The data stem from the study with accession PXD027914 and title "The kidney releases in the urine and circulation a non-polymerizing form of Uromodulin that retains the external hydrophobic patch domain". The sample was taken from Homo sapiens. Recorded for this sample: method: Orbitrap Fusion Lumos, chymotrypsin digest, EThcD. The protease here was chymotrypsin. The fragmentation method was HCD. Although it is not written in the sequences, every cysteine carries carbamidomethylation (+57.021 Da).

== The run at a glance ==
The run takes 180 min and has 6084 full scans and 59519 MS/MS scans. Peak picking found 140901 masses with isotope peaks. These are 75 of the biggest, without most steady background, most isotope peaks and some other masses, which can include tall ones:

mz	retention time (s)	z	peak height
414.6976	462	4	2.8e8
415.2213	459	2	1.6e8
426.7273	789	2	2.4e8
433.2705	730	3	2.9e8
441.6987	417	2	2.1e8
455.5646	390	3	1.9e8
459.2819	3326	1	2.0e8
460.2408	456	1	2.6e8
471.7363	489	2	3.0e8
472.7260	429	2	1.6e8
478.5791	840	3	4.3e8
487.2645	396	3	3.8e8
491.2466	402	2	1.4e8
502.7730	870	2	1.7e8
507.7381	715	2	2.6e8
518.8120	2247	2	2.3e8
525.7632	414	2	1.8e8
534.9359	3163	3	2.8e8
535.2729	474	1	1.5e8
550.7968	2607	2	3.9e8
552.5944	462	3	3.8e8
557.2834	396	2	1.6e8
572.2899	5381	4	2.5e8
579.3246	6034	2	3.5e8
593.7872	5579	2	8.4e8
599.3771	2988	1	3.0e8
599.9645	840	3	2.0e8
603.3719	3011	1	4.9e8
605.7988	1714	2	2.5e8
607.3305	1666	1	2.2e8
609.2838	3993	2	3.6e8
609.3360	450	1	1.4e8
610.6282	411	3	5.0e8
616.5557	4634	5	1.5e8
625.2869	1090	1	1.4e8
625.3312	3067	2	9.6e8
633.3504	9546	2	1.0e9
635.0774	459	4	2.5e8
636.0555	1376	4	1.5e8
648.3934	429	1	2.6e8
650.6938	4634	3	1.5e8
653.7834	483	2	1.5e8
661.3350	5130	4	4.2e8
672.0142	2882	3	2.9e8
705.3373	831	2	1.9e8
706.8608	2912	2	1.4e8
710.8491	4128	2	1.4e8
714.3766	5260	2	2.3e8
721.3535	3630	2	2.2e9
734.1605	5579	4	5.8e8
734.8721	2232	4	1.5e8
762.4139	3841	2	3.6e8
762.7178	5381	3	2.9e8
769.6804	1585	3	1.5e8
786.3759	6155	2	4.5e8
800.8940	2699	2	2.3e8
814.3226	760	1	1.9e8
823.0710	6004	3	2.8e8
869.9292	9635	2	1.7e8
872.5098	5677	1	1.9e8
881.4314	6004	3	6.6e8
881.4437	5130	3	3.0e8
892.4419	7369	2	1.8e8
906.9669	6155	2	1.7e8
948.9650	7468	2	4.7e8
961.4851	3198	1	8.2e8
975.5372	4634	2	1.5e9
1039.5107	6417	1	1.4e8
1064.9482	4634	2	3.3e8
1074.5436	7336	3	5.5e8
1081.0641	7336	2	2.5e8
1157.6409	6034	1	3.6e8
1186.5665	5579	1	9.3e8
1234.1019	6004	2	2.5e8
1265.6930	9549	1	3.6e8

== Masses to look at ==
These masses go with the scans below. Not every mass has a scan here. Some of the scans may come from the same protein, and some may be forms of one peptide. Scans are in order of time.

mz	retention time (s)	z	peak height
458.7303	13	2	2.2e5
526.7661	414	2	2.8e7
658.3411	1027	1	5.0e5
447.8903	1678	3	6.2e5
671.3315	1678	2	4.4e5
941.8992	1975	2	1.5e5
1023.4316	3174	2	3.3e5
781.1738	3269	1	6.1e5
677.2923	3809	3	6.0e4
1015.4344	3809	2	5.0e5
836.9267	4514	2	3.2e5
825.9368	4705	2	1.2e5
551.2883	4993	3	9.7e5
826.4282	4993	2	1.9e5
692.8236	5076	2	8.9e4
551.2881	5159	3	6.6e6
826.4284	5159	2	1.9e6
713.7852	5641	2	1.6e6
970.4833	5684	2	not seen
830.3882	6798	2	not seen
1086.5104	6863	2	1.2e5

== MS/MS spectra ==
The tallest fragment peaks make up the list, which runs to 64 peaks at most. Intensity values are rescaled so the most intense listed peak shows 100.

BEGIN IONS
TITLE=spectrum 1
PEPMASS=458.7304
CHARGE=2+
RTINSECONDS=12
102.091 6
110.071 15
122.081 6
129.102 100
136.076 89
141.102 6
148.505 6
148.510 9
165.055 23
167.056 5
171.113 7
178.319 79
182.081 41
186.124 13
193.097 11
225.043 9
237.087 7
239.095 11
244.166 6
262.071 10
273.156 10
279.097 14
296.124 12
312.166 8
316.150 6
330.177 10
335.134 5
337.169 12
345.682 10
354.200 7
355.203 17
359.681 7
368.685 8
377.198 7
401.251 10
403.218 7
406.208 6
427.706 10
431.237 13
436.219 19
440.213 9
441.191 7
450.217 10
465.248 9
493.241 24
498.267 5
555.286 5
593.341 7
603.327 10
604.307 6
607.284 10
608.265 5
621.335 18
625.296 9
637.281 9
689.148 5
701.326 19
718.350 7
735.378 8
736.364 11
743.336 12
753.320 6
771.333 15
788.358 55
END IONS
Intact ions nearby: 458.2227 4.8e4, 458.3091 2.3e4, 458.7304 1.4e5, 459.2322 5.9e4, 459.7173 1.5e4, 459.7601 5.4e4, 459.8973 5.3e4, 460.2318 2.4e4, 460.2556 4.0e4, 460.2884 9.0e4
Marked peaks: 136.076 is immonium Y | 182.081 is y1 | 273.156 is b3 | 279.097 is y2-NH3 | 296.124 is y2 | 330.177 is internal SGKG | 335.134 is internal GYN | 359.681 is b7-NH3++ | 401.251 is b4 | 406.208 is internal GKGY | 450.217 is precursor-NH3++ | 593.341 is a6 | 603.327 is b6-H2O | 604.307 is b6-NH3 | 621.335 is b6 | 701.326 is y6 | 718.350 is b7-NH3 | 735.378 is b7 | 771.333 is y7-NH3 | 788.358 is y7
Proposed peptide: KSGKGYNY
Estimated confidence: near certain
Source protein: Ficolin-2 (FCN2, Q15485)

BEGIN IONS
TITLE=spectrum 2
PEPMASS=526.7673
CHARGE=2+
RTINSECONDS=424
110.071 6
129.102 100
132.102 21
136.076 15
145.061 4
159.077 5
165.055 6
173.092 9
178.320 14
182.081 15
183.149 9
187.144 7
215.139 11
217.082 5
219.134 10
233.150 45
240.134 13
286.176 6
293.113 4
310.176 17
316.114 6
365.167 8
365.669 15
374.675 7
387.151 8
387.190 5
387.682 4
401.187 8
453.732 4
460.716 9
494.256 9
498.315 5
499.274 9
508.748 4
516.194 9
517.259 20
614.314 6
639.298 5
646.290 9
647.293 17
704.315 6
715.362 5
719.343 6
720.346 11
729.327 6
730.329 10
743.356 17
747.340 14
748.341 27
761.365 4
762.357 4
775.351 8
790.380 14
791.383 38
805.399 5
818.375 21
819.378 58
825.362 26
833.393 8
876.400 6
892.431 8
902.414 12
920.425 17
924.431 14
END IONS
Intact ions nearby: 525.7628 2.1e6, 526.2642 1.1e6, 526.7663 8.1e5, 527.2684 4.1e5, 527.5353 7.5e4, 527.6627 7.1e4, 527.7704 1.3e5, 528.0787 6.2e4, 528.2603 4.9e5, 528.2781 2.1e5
Marked peaks: 136.076 is immonium Y | 182.081 is y1 | 310.176 is y2 | 614.314 is b6 | 639.298 is y5 | 715.362 is a7 | 743.356 is b7 | 825.362 is y7 | 924.431 is y8
Proposed peptide: KVADEAEKY
Estimated confidence: very likely
Source protein: Ficolin-2 (FCN2, Q15485) (or a close relative)

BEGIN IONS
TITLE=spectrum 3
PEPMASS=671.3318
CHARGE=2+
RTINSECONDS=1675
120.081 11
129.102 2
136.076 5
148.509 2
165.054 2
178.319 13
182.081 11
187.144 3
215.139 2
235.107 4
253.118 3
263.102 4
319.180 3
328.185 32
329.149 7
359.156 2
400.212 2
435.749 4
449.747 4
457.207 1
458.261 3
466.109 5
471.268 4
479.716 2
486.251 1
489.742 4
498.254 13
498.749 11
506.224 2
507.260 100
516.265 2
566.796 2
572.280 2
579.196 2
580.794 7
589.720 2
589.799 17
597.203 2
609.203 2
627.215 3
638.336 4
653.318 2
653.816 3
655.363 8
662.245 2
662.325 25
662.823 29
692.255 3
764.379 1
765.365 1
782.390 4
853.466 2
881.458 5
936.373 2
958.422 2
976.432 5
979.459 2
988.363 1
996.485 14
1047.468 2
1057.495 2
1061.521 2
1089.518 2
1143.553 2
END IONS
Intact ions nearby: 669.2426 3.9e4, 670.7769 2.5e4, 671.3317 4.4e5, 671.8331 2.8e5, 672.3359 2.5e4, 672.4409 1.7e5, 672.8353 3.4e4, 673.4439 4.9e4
Marked peaks: 120.081 is immonium F | 136.076 is immonium Y | 182.081 is y1 | 235.107 is internal DF-CO | 263.102 is internal DF | 319.180 is b5-H2O++ | 328.185 is b5++ | 329.149 is y2 | 359.156 is internal VDGS | 400.212 is b7++ | 449.747 is b8++ | 498.254 is b9-H2O++ | 498.749 is b9-NH3++ | 507.260 is b9++ | 572.280 is b10-NH3++ | 580.794 is b10++ | 638.336 is b5-NH3 | 655.363 is b5 | 662.325 is precursor-H2O++ | 662.823 is precursor-NH3++ | 782.390 is b7-NH3 | 881.458 is b8-NH3 | 996.485 is b9-NH3 | 1057.495 is y9 | 1143.553 is b10-NH3
Proposed peptide: QRRVDGSVDFY
Estimated confidence: near certain
Source protein: Ficolin-2 (FCN2, Q15485)

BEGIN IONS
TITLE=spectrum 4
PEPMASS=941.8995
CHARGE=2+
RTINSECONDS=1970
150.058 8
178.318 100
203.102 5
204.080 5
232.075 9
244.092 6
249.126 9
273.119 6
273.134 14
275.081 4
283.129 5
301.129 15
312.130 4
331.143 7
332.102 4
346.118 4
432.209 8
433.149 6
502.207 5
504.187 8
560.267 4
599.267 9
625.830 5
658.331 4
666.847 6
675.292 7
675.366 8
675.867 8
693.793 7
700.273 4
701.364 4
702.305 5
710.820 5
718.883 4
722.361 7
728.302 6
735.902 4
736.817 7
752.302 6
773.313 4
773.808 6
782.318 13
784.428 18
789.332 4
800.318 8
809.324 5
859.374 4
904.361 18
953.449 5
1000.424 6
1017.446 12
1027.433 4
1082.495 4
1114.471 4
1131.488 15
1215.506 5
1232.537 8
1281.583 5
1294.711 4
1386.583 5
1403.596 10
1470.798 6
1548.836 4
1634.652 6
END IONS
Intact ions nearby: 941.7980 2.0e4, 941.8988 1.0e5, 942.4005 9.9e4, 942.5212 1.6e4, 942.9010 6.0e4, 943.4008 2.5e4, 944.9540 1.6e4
Marked peaks: 150.058 is y1 | 249.126 is y2 | 273.119 is internal NTG | 331.143 is internal CAV | 332.102 is internal GNC | 346.118 is internal NCA | 432.209 is b4 | 433.149 is internal TGNC | 560.267 is b5 | 675.292 is b6 | 693.793 is b13-NH3++ | 702.305 is b13++ | 752.302 is y7 | 773.313 is b14-H2O++ | 773.808 is b14-NH3++ | 782.318 is b14++ | 789.332 is b7 | 809.324 is b15-NH3++ | 904.361 is b8 | 1000.424 is b9-NH3 | 1017.446 is b9 | 1114.471 is b10-NH3 | 1131.488 is b10 | 1215.506 is b11-NH3 | 1232.537 is b11 | 1386.583 is b13-NH3 | 1403.596 is b13 | 1634.652 is b15
Proposed peptide: STKDQDNDLNTGNCAVM
Estimated confidence: near certain
Source protein: Ficolin-2 (FCN2, Q15485)

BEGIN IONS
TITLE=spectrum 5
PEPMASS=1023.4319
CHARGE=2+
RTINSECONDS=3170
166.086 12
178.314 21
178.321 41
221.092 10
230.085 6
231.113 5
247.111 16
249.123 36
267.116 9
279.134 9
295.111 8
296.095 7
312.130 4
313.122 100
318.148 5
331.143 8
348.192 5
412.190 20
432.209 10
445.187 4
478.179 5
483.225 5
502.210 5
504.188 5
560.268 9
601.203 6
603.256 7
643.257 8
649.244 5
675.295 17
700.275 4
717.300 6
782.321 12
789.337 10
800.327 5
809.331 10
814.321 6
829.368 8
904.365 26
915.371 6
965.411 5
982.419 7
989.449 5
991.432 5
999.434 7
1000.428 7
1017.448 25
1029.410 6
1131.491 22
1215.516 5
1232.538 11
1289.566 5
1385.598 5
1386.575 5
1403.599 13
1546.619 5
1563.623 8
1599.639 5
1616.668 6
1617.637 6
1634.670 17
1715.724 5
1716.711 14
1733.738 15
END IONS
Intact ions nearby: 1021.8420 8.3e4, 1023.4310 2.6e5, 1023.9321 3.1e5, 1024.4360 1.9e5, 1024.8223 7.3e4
Against scan 4, the neutral mass is about 163.06 Da heavier. The peaks in common include scan 4's b7, b8, b9, b10, b11, b13, b14++ and b15. Moved by the same mass: that scan's y1 to 313.122 (y2 here), y2 to 412.190 (y3 here), y7 to 915.371 (y8 here).
Marked peaks: 166.086 is y1 | 247.111 is internal VM[+15.9949] | 249.123 is y2-CH4SO | 295.111 is y2-H2O | 313.122 is y2 | 318.148 is internal AVM[+15.9949] | 331.143 is internal CAV | 348.192 is y3-CH4SO | 412.190 is y3 | 432.209 is b4 | 445.187 is internal NCAV | 478.179 is internal CAVM[+15.9949] | 483.225 is y4 | 560.268 is b5 | 643.257 is y5 | 675.295 is b6 | 782.321 is b14++ | 789.337 is b7 | 809.331 is b15-NH3++ | 814.321 is y7 | 904.365 is b8 | 915.371 is y8 | 965.411 is y9-CH4SO | 989.449 is a9 | 991.432 is precursor-CH4SO++ | 999.434 is b9-H2O | 1000.428 is b9-NH3 | 1017.448 is b9 | 1029.410 is y9 | 1131.491 is b10 | 1215.516 is b11-NH3 | 1232.538 is b11 | 1289.566 is b12 | 1385.598 is b13-H2O | 1386.575 is b13-NH3 | 1403.599 is b13 | 1546.619 is b14-NH3 | 1563.623 is b14 | 1616.668 is b15-H2O | 1617.637 is b15-NH3 | 1634.670 is b15 | 1715.724 is b16-H2O | 1716.711 is b16-NH3 | 1733.738 is b16
Proposed peptide: STKDQDNDLNTGNCAVM[+15.9949]F
Estimated confidence: near certain
Source protein: Ficolin-2 (FCN2, Q15485)

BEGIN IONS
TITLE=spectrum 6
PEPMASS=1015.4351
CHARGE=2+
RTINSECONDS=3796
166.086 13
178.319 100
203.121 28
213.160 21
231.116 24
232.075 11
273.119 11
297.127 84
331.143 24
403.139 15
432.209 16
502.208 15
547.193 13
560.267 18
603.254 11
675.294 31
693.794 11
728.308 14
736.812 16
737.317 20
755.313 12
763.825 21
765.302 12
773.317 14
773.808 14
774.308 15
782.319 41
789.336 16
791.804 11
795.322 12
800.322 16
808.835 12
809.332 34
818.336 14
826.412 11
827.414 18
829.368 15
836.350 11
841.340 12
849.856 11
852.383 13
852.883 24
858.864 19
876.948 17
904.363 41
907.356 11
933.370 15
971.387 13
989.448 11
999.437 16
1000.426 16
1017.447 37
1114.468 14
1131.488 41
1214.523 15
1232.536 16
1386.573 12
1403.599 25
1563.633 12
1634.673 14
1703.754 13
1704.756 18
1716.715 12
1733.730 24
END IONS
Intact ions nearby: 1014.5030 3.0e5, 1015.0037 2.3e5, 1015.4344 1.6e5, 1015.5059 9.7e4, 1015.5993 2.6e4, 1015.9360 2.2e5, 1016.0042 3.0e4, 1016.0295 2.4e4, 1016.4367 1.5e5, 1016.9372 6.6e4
Against scan 5, this peptide measures about 15.99 Da lighter. Shared peaks include scan 5's b10, b11, b13, b14, b14++, b15, b16 and y1. Shifted by that mass: that scan's y2 to 297.127.
Marked peaks: 166.086 is y1 | 203.121 is internal VM-CO | 231.116 is internal VM | 232.075 is internal CA | 273.119 is internal NTG | 297.127 is y2 | 331.143 is internal CAV | 403.139 is internal GNCA | 432.209 is b4 | 560.267 is b5 | 675.294 is b6 | 693.794 is b13-NH3++ | 773.317 is b14-H2O++ | 773.808 is b14-NH3++ | 774.308 is b14-NH3++ isotope | 782.319 is b14++ | 789.336 is b7 | 808.835 is b15-H2O++ | 809.332 is b15-NH3++ | 858.864 is b16-NH3++ | 904.363 is b8 | 989.448 is a9 | 999.437 is b9-H2O | 1000.426 is b9-NH3 | 1017.447 is b9 | 1114.468 is b10-NH3 | 1131.488 is b10 | 1214.523 is b11-H2O | 1232.536 is b11 | 1386.573 is b13-NH3 | 1403.599 is b13 | 1563.633 is b14 | 1634.673 is b15 | 1716.715 is b16-NH3 | 1733.730 is b16
Proposed peptide: STKDQDNDLNTGNCAVMF
Estimated confidence: near certain
Source protein: Ficolin-2 (FCN2, Q15485)

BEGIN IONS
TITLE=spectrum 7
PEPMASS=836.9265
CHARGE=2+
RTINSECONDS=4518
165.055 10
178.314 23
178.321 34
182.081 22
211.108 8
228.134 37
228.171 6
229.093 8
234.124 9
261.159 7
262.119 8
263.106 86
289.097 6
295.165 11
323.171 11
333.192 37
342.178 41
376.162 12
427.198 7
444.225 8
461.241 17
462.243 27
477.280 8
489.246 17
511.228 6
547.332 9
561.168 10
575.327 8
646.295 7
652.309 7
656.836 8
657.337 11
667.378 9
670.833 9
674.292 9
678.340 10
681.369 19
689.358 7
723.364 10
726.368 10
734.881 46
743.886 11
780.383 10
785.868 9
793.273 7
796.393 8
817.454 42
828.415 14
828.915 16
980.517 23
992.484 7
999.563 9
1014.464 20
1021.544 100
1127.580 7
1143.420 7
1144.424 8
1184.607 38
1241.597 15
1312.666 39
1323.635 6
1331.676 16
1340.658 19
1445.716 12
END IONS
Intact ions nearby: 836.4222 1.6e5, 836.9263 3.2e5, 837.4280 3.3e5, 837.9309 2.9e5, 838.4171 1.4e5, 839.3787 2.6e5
Marked peaks: 211.108 is b2-NH3 | 228.134 is b2 | 228.171 is internal VK | 229.093 is internal NN | 234.124 is internal NF-CO | 262.119 is internal NF | 333.192 is y2 | 342.178 is b3 | 376.162 is internal NNF | 489.246 is b4 | 652.309 is b5 | 657.337 is y10-H2O++ | 670.833 is b11++ | 689.358 is internal PKD[+21.9819]INV | 723.364 is y11++ | 726.368 is b12-NH3++ | 734.881 is b12++ | 780.383 is y12++ | 796.393 is y6 | 828.415 is precursor-NH3++ | 828.915 is precursor-NH3++ isotope | 1014.464 is b8 | 1021.544 is y8 | 1184.607 is y9 | 1241.597 is b10 | 1312.666 is a11 | 1323.635 is b11-NH3 | 1331.676 is y10 | 1340.658 is b11 | 1445.716 is y11
Proposed peptide: LNNFYPKDINVKW and a sodium ion in place of a proton (+21.982 Da), position not fixed by the fragments
Estimated confidence: very likely

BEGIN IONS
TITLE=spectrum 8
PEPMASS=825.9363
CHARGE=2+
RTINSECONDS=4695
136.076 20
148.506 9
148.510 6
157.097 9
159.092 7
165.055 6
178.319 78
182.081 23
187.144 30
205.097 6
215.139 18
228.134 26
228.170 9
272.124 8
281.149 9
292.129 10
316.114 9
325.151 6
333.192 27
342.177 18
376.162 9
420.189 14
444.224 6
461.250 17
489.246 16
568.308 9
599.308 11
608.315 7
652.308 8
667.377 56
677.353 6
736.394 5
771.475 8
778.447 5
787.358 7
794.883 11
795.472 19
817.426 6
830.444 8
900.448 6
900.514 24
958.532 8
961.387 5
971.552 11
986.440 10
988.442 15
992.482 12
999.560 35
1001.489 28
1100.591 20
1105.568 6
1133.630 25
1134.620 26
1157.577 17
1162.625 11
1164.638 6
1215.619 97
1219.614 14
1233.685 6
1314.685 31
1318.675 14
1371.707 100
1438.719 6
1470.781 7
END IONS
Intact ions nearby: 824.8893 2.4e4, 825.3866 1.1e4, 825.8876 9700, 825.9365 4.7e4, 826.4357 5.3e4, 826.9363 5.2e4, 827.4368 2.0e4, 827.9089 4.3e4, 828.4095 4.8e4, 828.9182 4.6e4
Compared with scan 7, this peptide measures about 21.98 Da lighter. The peaks in common include that scan's b2, b3, b4, b5 and y2. Moved by the same mass: that scan's b8 to 992.482, b10 to 1219.614, b11 to 1318.675, y8 to 999.560, y9 to 1162.625.
Marked peaks: 136.076 is immonium Y | 159.092 is immonium W | 205.097 is y1 | 228.134 is b2 | 325.151 is b3-NH3 | 333.192 is y2 | 342.177 is b3 | 376.162 is internal NNF | 461.250 is a4 | 489.246 is b4 | 568.308 is internal PKDIN | 652.308 is b5 | 667.377 is internal PKDINV | 817.426 is precursor-NH3++ | 992.482 is b8 | 999.560 is y8 | 1105.568 is b9 | 1162.625 is y9 | 1219.614 is b10 | 1318.675 is b11
Proposed peptide: LNNFYPKDINVKW
Estimated confidence: near certain

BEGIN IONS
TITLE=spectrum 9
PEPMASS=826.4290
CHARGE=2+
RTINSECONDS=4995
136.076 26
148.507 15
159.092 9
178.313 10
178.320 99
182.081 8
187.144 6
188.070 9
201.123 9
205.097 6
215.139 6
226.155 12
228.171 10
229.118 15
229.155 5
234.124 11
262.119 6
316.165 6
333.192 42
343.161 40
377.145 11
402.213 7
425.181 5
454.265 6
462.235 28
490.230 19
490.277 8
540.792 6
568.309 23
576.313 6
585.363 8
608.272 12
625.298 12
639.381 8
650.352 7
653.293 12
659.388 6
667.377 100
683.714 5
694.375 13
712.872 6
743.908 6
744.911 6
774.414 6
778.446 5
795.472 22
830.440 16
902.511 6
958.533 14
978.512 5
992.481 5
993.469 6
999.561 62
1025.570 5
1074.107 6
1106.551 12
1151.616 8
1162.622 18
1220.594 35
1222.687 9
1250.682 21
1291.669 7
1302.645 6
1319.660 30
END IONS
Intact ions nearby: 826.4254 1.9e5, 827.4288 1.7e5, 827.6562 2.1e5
Relative to scan 8, the neutral mass is about 0.99 Da heavier. Recurring here: scan 8's y1, y2, y8 and y9. Shifted by that mass: that scan's b2 to 229.118, b3 to 343.161, b4 to 490.230, b5 to 653.293, b8 to 993.469.
Marked peaks: 136.076 is immonium Y | 159.092 is immonium W | 201.123 is a2 | 205.097 is y1 | 229.118 is b2 | 316.165 is y2-NH3 | 333.192 is y2 | 343.161 is b3 | 377.145 is internal N[+0.9840]NF | 425.181 is internal NFY | 454.265 is internal PKDI | 462.235 is a4 | 490.230 is b4 | 568.309 is internal PKDIN | 625.298 is a5 | 653.293 is b5 | 659.388 is y5 | 667.377 is internal PKDINV | 774.414 is y6 | 902.511 is y7 | 993.469 is b8 | 999.561 is y8 | 1106.551 is b9 | 1162.622 is y9 | 1220.594 is b10 | 1291.669 is a11 | 1302.645 is b11-NH3 | 1319.660 is b11
Proposed peptide: LN[+0.9840]NFYPKDINVKW
Estimated confidence: very likely
Runners-up: LNN[+0.9840]FYPKDINVKW (long shot)

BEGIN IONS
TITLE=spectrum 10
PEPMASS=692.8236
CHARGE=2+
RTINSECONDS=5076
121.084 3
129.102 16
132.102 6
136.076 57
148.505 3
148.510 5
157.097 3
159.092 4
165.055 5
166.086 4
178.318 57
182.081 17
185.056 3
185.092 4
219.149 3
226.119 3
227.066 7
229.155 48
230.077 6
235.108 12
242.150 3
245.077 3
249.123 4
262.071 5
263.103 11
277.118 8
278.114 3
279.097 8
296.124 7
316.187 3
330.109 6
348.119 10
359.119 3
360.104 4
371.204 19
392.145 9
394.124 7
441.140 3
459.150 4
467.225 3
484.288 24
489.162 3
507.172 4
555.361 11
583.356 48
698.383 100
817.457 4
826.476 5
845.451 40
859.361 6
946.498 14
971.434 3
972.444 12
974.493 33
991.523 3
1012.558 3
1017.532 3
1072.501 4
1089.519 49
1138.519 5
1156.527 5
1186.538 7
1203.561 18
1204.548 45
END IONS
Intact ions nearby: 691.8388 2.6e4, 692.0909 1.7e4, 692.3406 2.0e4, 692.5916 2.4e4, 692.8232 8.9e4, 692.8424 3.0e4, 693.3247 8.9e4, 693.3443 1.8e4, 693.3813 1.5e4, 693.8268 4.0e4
Marked peaks: 136.076 is immonium Y | 182.081 is y1 | 227.066 is internal ED-H2O | 230.077 is internal DN | 235.108 is internal DF-CO | 245.077 is internal ED | 249.123 is internal FE-CO | 263.103 is internal DF | 277.118 is internal FE | 278.114 is y2-H2O | 279.097 is y2-NH3 | 296.124 is y2 | 359.119 is internal EDN | 371.204 is b3 | 392.145 is internal DFE | 394.124 is y3-NH3 | 484.288 is b4 | 507.172 is internal DFED | 555.361 is a5 | 583.356 is b5 | 698.383 is b6 | 817.457 is a7 | 845.451 is b7 | 946.498 is a8 | 974.493 is b8 | 1072.501 is b9-NH3 | 1089.519 is b9 | 1186.538 is b10-NH3 | 1203.561 is b10
Proposed peptide: RVDLVDFEDNY
Estimated confidence: near certain
Source protein: Ficolin-2 (FCN2, Q15485)

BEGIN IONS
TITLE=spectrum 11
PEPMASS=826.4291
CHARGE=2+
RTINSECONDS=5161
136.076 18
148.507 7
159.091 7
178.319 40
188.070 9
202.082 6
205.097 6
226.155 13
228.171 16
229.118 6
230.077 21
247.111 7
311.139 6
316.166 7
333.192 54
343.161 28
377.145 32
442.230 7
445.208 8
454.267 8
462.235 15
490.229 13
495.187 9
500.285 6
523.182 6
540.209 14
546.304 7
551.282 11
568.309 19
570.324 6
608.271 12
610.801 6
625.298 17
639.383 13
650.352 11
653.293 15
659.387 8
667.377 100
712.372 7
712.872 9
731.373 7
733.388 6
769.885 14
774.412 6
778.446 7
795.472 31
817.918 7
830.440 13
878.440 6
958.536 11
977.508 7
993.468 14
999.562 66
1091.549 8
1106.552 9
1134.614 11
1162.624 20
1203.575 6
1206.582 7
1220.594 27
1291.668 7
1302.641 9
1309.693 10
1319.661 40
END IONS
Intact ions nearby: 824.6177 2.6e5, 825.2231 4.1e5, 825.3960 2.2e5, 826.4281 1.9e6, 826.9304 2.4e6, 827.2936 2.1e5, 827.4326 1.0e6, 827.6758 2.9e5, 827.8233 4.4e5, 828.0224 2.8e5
Same precursor as scan 9, but 3 min later. Recurring here: that scan's b10, b11, y1, y2, y5, y6, y8 and y9.
Marked peaks: 136.076 is immonium Y | 159.091 is immonium W | 202.082 is internal N[+0.9840]N-CO | 205.097 is y1 | 226.155 is internal PK | 228.171 is internal VK | 229.118 is b2 | 230.077 is internal N[+0.9840]N | 311.139 is internal FY | 316.166 is y2-NH3 | 333.192 is y2 | 343.161 is b3 | 377.145 is internal N[+0.9840]NF | 442.230 is internal DINV | 454.267 is internal PKDI | 462.235 is a4 | 490.229 is b4 | 500.285 is y8++ | 540.209 is internal N[+0.9840]NFY | 546.304 is y4 | 568.309 is internal PKDIN | 610.801 is b10++ | 625.298 is a5 | 653.293 is b5 | 659.387 is y5 | 667.377 is internal PKDINV | 712.372 is y11++ | 712.872 is y11++ isotope | 769.885 is y12++ | 774.412 is y6 | 817.918 is precursor-NH3++ | 878.440 is b7 | 993.468 is b8 | 999.562 is y8 | 1106.552 is b9 | 1162.624 is y9 | 1203.575 is b10-NH3 | 1220.594 is b10 | 1291.668 is a11 | 1302.641 is b11-NH3 | 1309.693 is y10 | 1319.661 is b11
Proposed peptide: LN[+0.9840]NFYPKDINVKW
Estimated confidence: near certain

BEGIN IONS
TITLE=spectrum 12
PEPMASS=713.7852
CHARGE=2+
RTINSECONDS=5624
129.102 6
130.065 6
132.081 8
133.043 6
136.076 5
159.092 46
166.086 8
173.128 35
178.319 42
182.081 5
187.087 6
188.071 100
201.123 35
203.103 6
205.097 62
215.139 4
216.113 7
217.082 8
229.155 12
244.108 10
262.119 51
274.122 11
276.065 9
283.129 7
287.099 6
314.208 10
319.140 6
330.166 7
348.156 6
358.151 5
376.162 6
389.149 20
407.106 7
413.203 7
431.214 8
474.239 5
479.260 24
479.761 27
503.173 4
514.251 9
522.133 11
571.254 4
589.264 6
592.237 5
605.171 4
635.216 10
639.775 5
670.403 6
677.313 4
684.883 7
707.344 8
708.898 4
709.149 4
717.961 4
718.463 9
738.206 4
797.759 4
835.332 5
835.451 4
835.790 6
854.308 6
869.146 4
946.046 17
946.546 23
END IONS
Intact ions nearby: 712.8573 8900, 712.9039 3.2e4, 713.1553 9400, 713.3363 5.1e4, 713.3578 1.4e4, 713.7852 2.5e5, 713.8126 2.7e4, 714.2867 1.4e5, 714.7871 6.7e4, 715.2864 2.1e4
Marked peaks: 133.043 is immonium C(cam) | 159.092 is immonium W | 173.128 is a2 | 187.087 is y1-H2O | 201.123 is b2 | 205.097 is y1 | 244.108 is y2-H2O | 262.119 is y2 | 287.099 is internal DGGG | 314.208 is b3 | 319.140 is y3 | 358.151 is y4-H2O | 376.162 is y4 | 389.149 is internal LCD | 407.106 is internal CDM | 474.239 is b4 | 522.133 is internal CDMD | 571.254 is b5-H2O | 589.264 is b5 | 592.237 is y6 | 835.332 is b7
Proposed peptide: TVLCDMDTDGGGW
Estimated confidence: near certain
Source protein: Ficolin-2 (FCN2, Q15485) (or a close relative)

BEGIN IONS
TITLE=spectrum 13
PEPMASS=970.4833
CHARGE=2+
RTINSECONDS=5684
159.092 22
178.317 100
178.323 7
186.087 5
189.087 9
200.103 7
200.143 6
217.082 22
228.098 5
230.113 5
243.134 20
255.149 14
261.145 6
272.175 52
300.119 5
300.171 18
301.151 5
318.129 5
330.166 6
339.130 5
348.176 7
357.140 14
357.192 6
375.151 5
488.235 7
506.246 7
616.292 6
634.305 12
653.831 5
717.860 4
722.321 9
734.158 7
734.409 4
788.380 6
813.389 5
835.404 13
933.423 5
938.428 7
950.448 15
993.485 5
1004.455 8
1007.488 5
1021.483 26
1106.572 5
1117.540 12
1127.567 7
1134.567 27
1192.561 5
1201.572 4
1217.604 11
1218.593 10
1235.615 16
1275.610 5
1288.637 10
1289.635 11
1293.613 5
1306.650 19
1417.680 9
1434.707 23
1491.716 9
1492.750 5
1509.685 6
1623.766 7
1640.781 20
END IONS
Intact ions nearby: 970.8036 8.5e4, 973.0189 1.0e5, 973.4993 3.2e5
Marked peaks: 159.092 is immonium W | 186.087 is internal QG | 189.087 is internal TS | 200.103 is internal AQ | 217.082 is internal SE | 243.134 is y2-H2O | 261.145 is y2 | 272.175 is a2 | 300.119 is internal TSE-H2O | 300.171 is b2 | 301.151 is internal TAQ | 318.129 is internal TSE | 330.166 is y3-H2O | 348.176 is y3 | 357.192 is b3 | 375.151 is internal GTSE | 488.235 is y5-H2O | 506.246 is y5 | 616.292 is y6-H2O | 634.305 is y6 | 653.831 is b12++ | 717.860 is b13++ | 788.380 is y8-H2O | 813.389 is b7 | 933.423 is b8-NH3 | 950.448 is b8 | 993.485 is a9 | 1004.455 is b9-NH3 | 1021.483 is b9 | 1106.572 is a10 | 1117.540 is b10-NH3 | 1127.567 is y11 | 1134.567 is b10 | 1217.604 is b11-H2O | 1218.593 is b11-NH3 | 1235.615 is b11 | 1288.637 is b12-H2O | 1289.635 is b12-NH3 | 1306.650 is b12 | 1417.680 is b13-NH3 | 1434.707 is b13 | 1623.766 is y16-NH3 | 1640.781 is y16
Proposed peptide: WLGNDNIHALTAQGTSEL
Estimated confidence: near certain
Source protein: Ficolin-2 (FCN2, Q15485)

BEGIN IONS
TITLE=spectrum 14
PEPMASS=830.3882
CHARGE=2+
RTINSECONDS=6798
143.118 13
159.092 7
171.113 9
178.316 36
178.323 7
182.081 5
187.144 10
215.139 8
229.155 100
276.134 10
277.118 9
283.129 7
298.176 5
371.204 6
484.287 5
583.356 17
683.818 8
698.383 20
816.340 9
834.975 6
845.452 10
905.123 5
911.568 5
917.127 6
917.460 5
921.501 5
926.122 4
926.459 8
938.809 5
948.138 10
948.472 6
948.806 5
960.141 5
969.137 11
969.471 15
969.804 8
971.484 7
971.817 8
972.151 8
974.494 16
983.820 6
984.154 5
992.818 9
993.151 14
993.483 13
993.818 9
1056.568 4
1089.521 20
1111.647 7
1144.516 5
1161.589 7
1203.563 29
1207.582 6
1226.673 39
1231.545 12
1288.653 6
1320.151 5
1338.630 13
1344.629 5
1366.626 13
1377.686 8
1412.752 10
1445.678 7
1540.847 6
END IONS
Against scan 10, this peptide measures about 275.13 Da heavier. The peaks in common include that scan's b3, b4, b5, b6, b7, b8, b9 and b10.
Marked peaks: 276.134 is y2-H2O | 277.118 is y2-NH3 | 371.204 is b3 | 484.287 is b4 | 583.356 is b5 | 683.818 is b11++ | 698.383 is b6 | 845.452 is b7 | 974.494 is b8 | 1089.521 is b9 | 1203.563 is b10 | 1338.630 is a11 | 1366.626 is b11
Proposed peptide: RVDLVDFEDNYQF
Estimated confidence: near certain
Source protein: Ficolin-2 (FCN2, Q15485)
Further peaks fit a co-eluting peptide: AVTSILRVAAEDWKKGDTFSCM[+15.9949]VGHEALPL (4+, m/z 830.17): 171.113 is b2 | 229.155 is y2 | 911.568 is b9 | 1111.647 is b11 | 1226.673 is b12 | 1412.752 is b13 | 1540.847 is b14

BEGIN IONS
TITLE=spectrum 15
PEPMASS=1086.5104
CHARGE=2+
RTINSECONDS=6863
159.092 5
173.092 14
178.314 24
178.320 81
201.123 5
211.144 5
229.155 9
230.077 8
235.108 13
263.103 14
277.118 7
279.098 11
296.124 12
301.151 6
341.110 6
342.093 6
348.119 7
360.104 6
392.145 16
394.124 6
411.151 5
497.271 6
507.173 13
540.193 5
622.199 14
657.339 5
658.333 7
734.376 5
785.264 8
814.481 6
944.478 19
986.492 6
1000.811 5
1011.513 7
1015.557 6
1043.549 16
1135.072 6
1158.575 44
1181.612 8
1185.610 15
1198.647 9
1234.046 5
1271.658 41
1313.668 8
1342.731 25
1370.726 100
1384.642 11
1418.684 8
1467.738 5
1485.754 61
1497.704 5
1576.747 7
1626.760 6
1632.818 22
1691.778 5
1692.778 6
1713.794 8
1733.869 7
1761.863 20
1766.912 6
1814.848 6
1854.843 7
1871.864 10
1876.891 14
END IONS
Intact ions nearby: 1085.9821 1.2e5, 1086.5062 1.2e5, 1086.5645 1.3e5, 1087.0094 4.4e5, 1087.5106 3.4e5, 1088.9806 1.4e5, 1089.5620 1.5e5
Compared with scan 10, the neutral mass is about 787.37 Da heavier. Recurring here: scan 10's y2. Shifted by that mass: that scan's b3 to 1158.575 (b11 here), b4 to 1271.658 (b12 here), b5 to 1370.726 (b13 here), b6 to 1485.754 (b14 here), b7 to 1632.818 (b15 here).
Marked peaks: 173.092 is b2 | 230.077 is internal DN | 235.108 is internal DF-CO | 263.103 is internal DF | 277.118 is internal FE | 279.098 is y2-NH3 | 296.124 is y2 | 301.151 is b3 | 392.145 is internal DFE | 394.124 is y3-NH3 | 411.151 is y3 | 507.173 is internal DFED | 540.193 is y4 | 734.376 is b14-H2O++ | 785.264 is y6-NH3 | 944.478 is b9 | 1015.557 is a10 | 1043.549 is b10 | 1158.575 is b11 | 1271.658 is b12 | 1342.731 is a13 | 1370.726 is b13 | 1384.642 is y11 | 1467.738 is b14-H2O | 1485.754 is b14 | 1626.760 is y13 | 1632.818 is b15 | 1713.794 is y14 | 1733.869 is a16 | 1761.863 is b16 | 1814.848 is y15 | 1854.843 is y16-NH3 | 1871.864 is y16 | 1876.891 is b17
Proposed peptide: TAQGTSELRVDLVDFEDNY
Estimated confidence: near certain
Source protein: Ficolin-2 (FCN2, Q15485)

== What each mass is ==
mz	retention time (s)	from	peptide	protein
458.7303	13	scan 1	KSGKGYNY	FCN2
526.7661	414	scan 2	KVADEAEKY	FCN2 (or a close relative)
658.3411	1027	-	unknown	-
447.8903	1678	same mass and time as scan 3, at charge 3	QRRVDGSVDFY	FCN2
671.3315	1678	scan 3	QRRVDGSVDFY	FCN2
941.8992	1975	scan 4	STKDQDNDLNTGNCAVM	FCN2
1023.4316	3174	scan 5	STKDQDNDLNTGNCAVM[+15.9949]F	FCN2
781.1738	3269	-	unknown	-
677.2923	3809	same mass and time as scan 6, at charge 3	STKDQDNDLNTGNCAVMF	FCN2
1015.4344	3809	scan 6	STKDQDNDLNTGNCAVMF	FCN2
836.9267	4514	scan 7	LNNFYPKDINVKW + a sodium ion in place of a proton (+21.982 Da) (site open)	-
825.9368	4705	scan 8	LNNFYPKDINVKW	-
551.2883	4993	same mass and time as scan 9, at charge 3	LN[+0.9840]NFYPKDINVKW (site uncertain)	-
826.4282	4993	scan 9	LN[+0.9840]NFYPKDINVKW (site uncertain)	-
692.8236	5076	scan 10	RVDLVDFEDNY	FCN2
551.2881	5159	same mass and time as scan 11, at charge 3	LN[+0.9840]NFYPKDINVKW	-
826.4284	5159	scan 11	LN[+0.9840]NFYPKDINVKW	-
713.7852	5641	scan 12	TVLCDMDTDGGGW	FCN2 (or a close relative)
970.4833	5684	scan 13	WLGNDNIHALTAQGTSEL	FCN2
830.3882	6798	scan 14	RVDLVDFEDNYQF	FCN2
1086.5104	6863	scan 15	TAQGTSELRVDLVDFEDNY	FCN2

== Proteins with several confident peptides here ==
- Scans 1, 2, 3, 4, 5, 6, 10, 12, 13, 14 and 15: 10 peptides of Ficolin-2 (FCN2, Q15485). These scans cover residues 130-142, 146-156, 174-204, 211-219, 244-261 and 294-301 of its 313 residues. 2 of the peptides could also come from a close relative.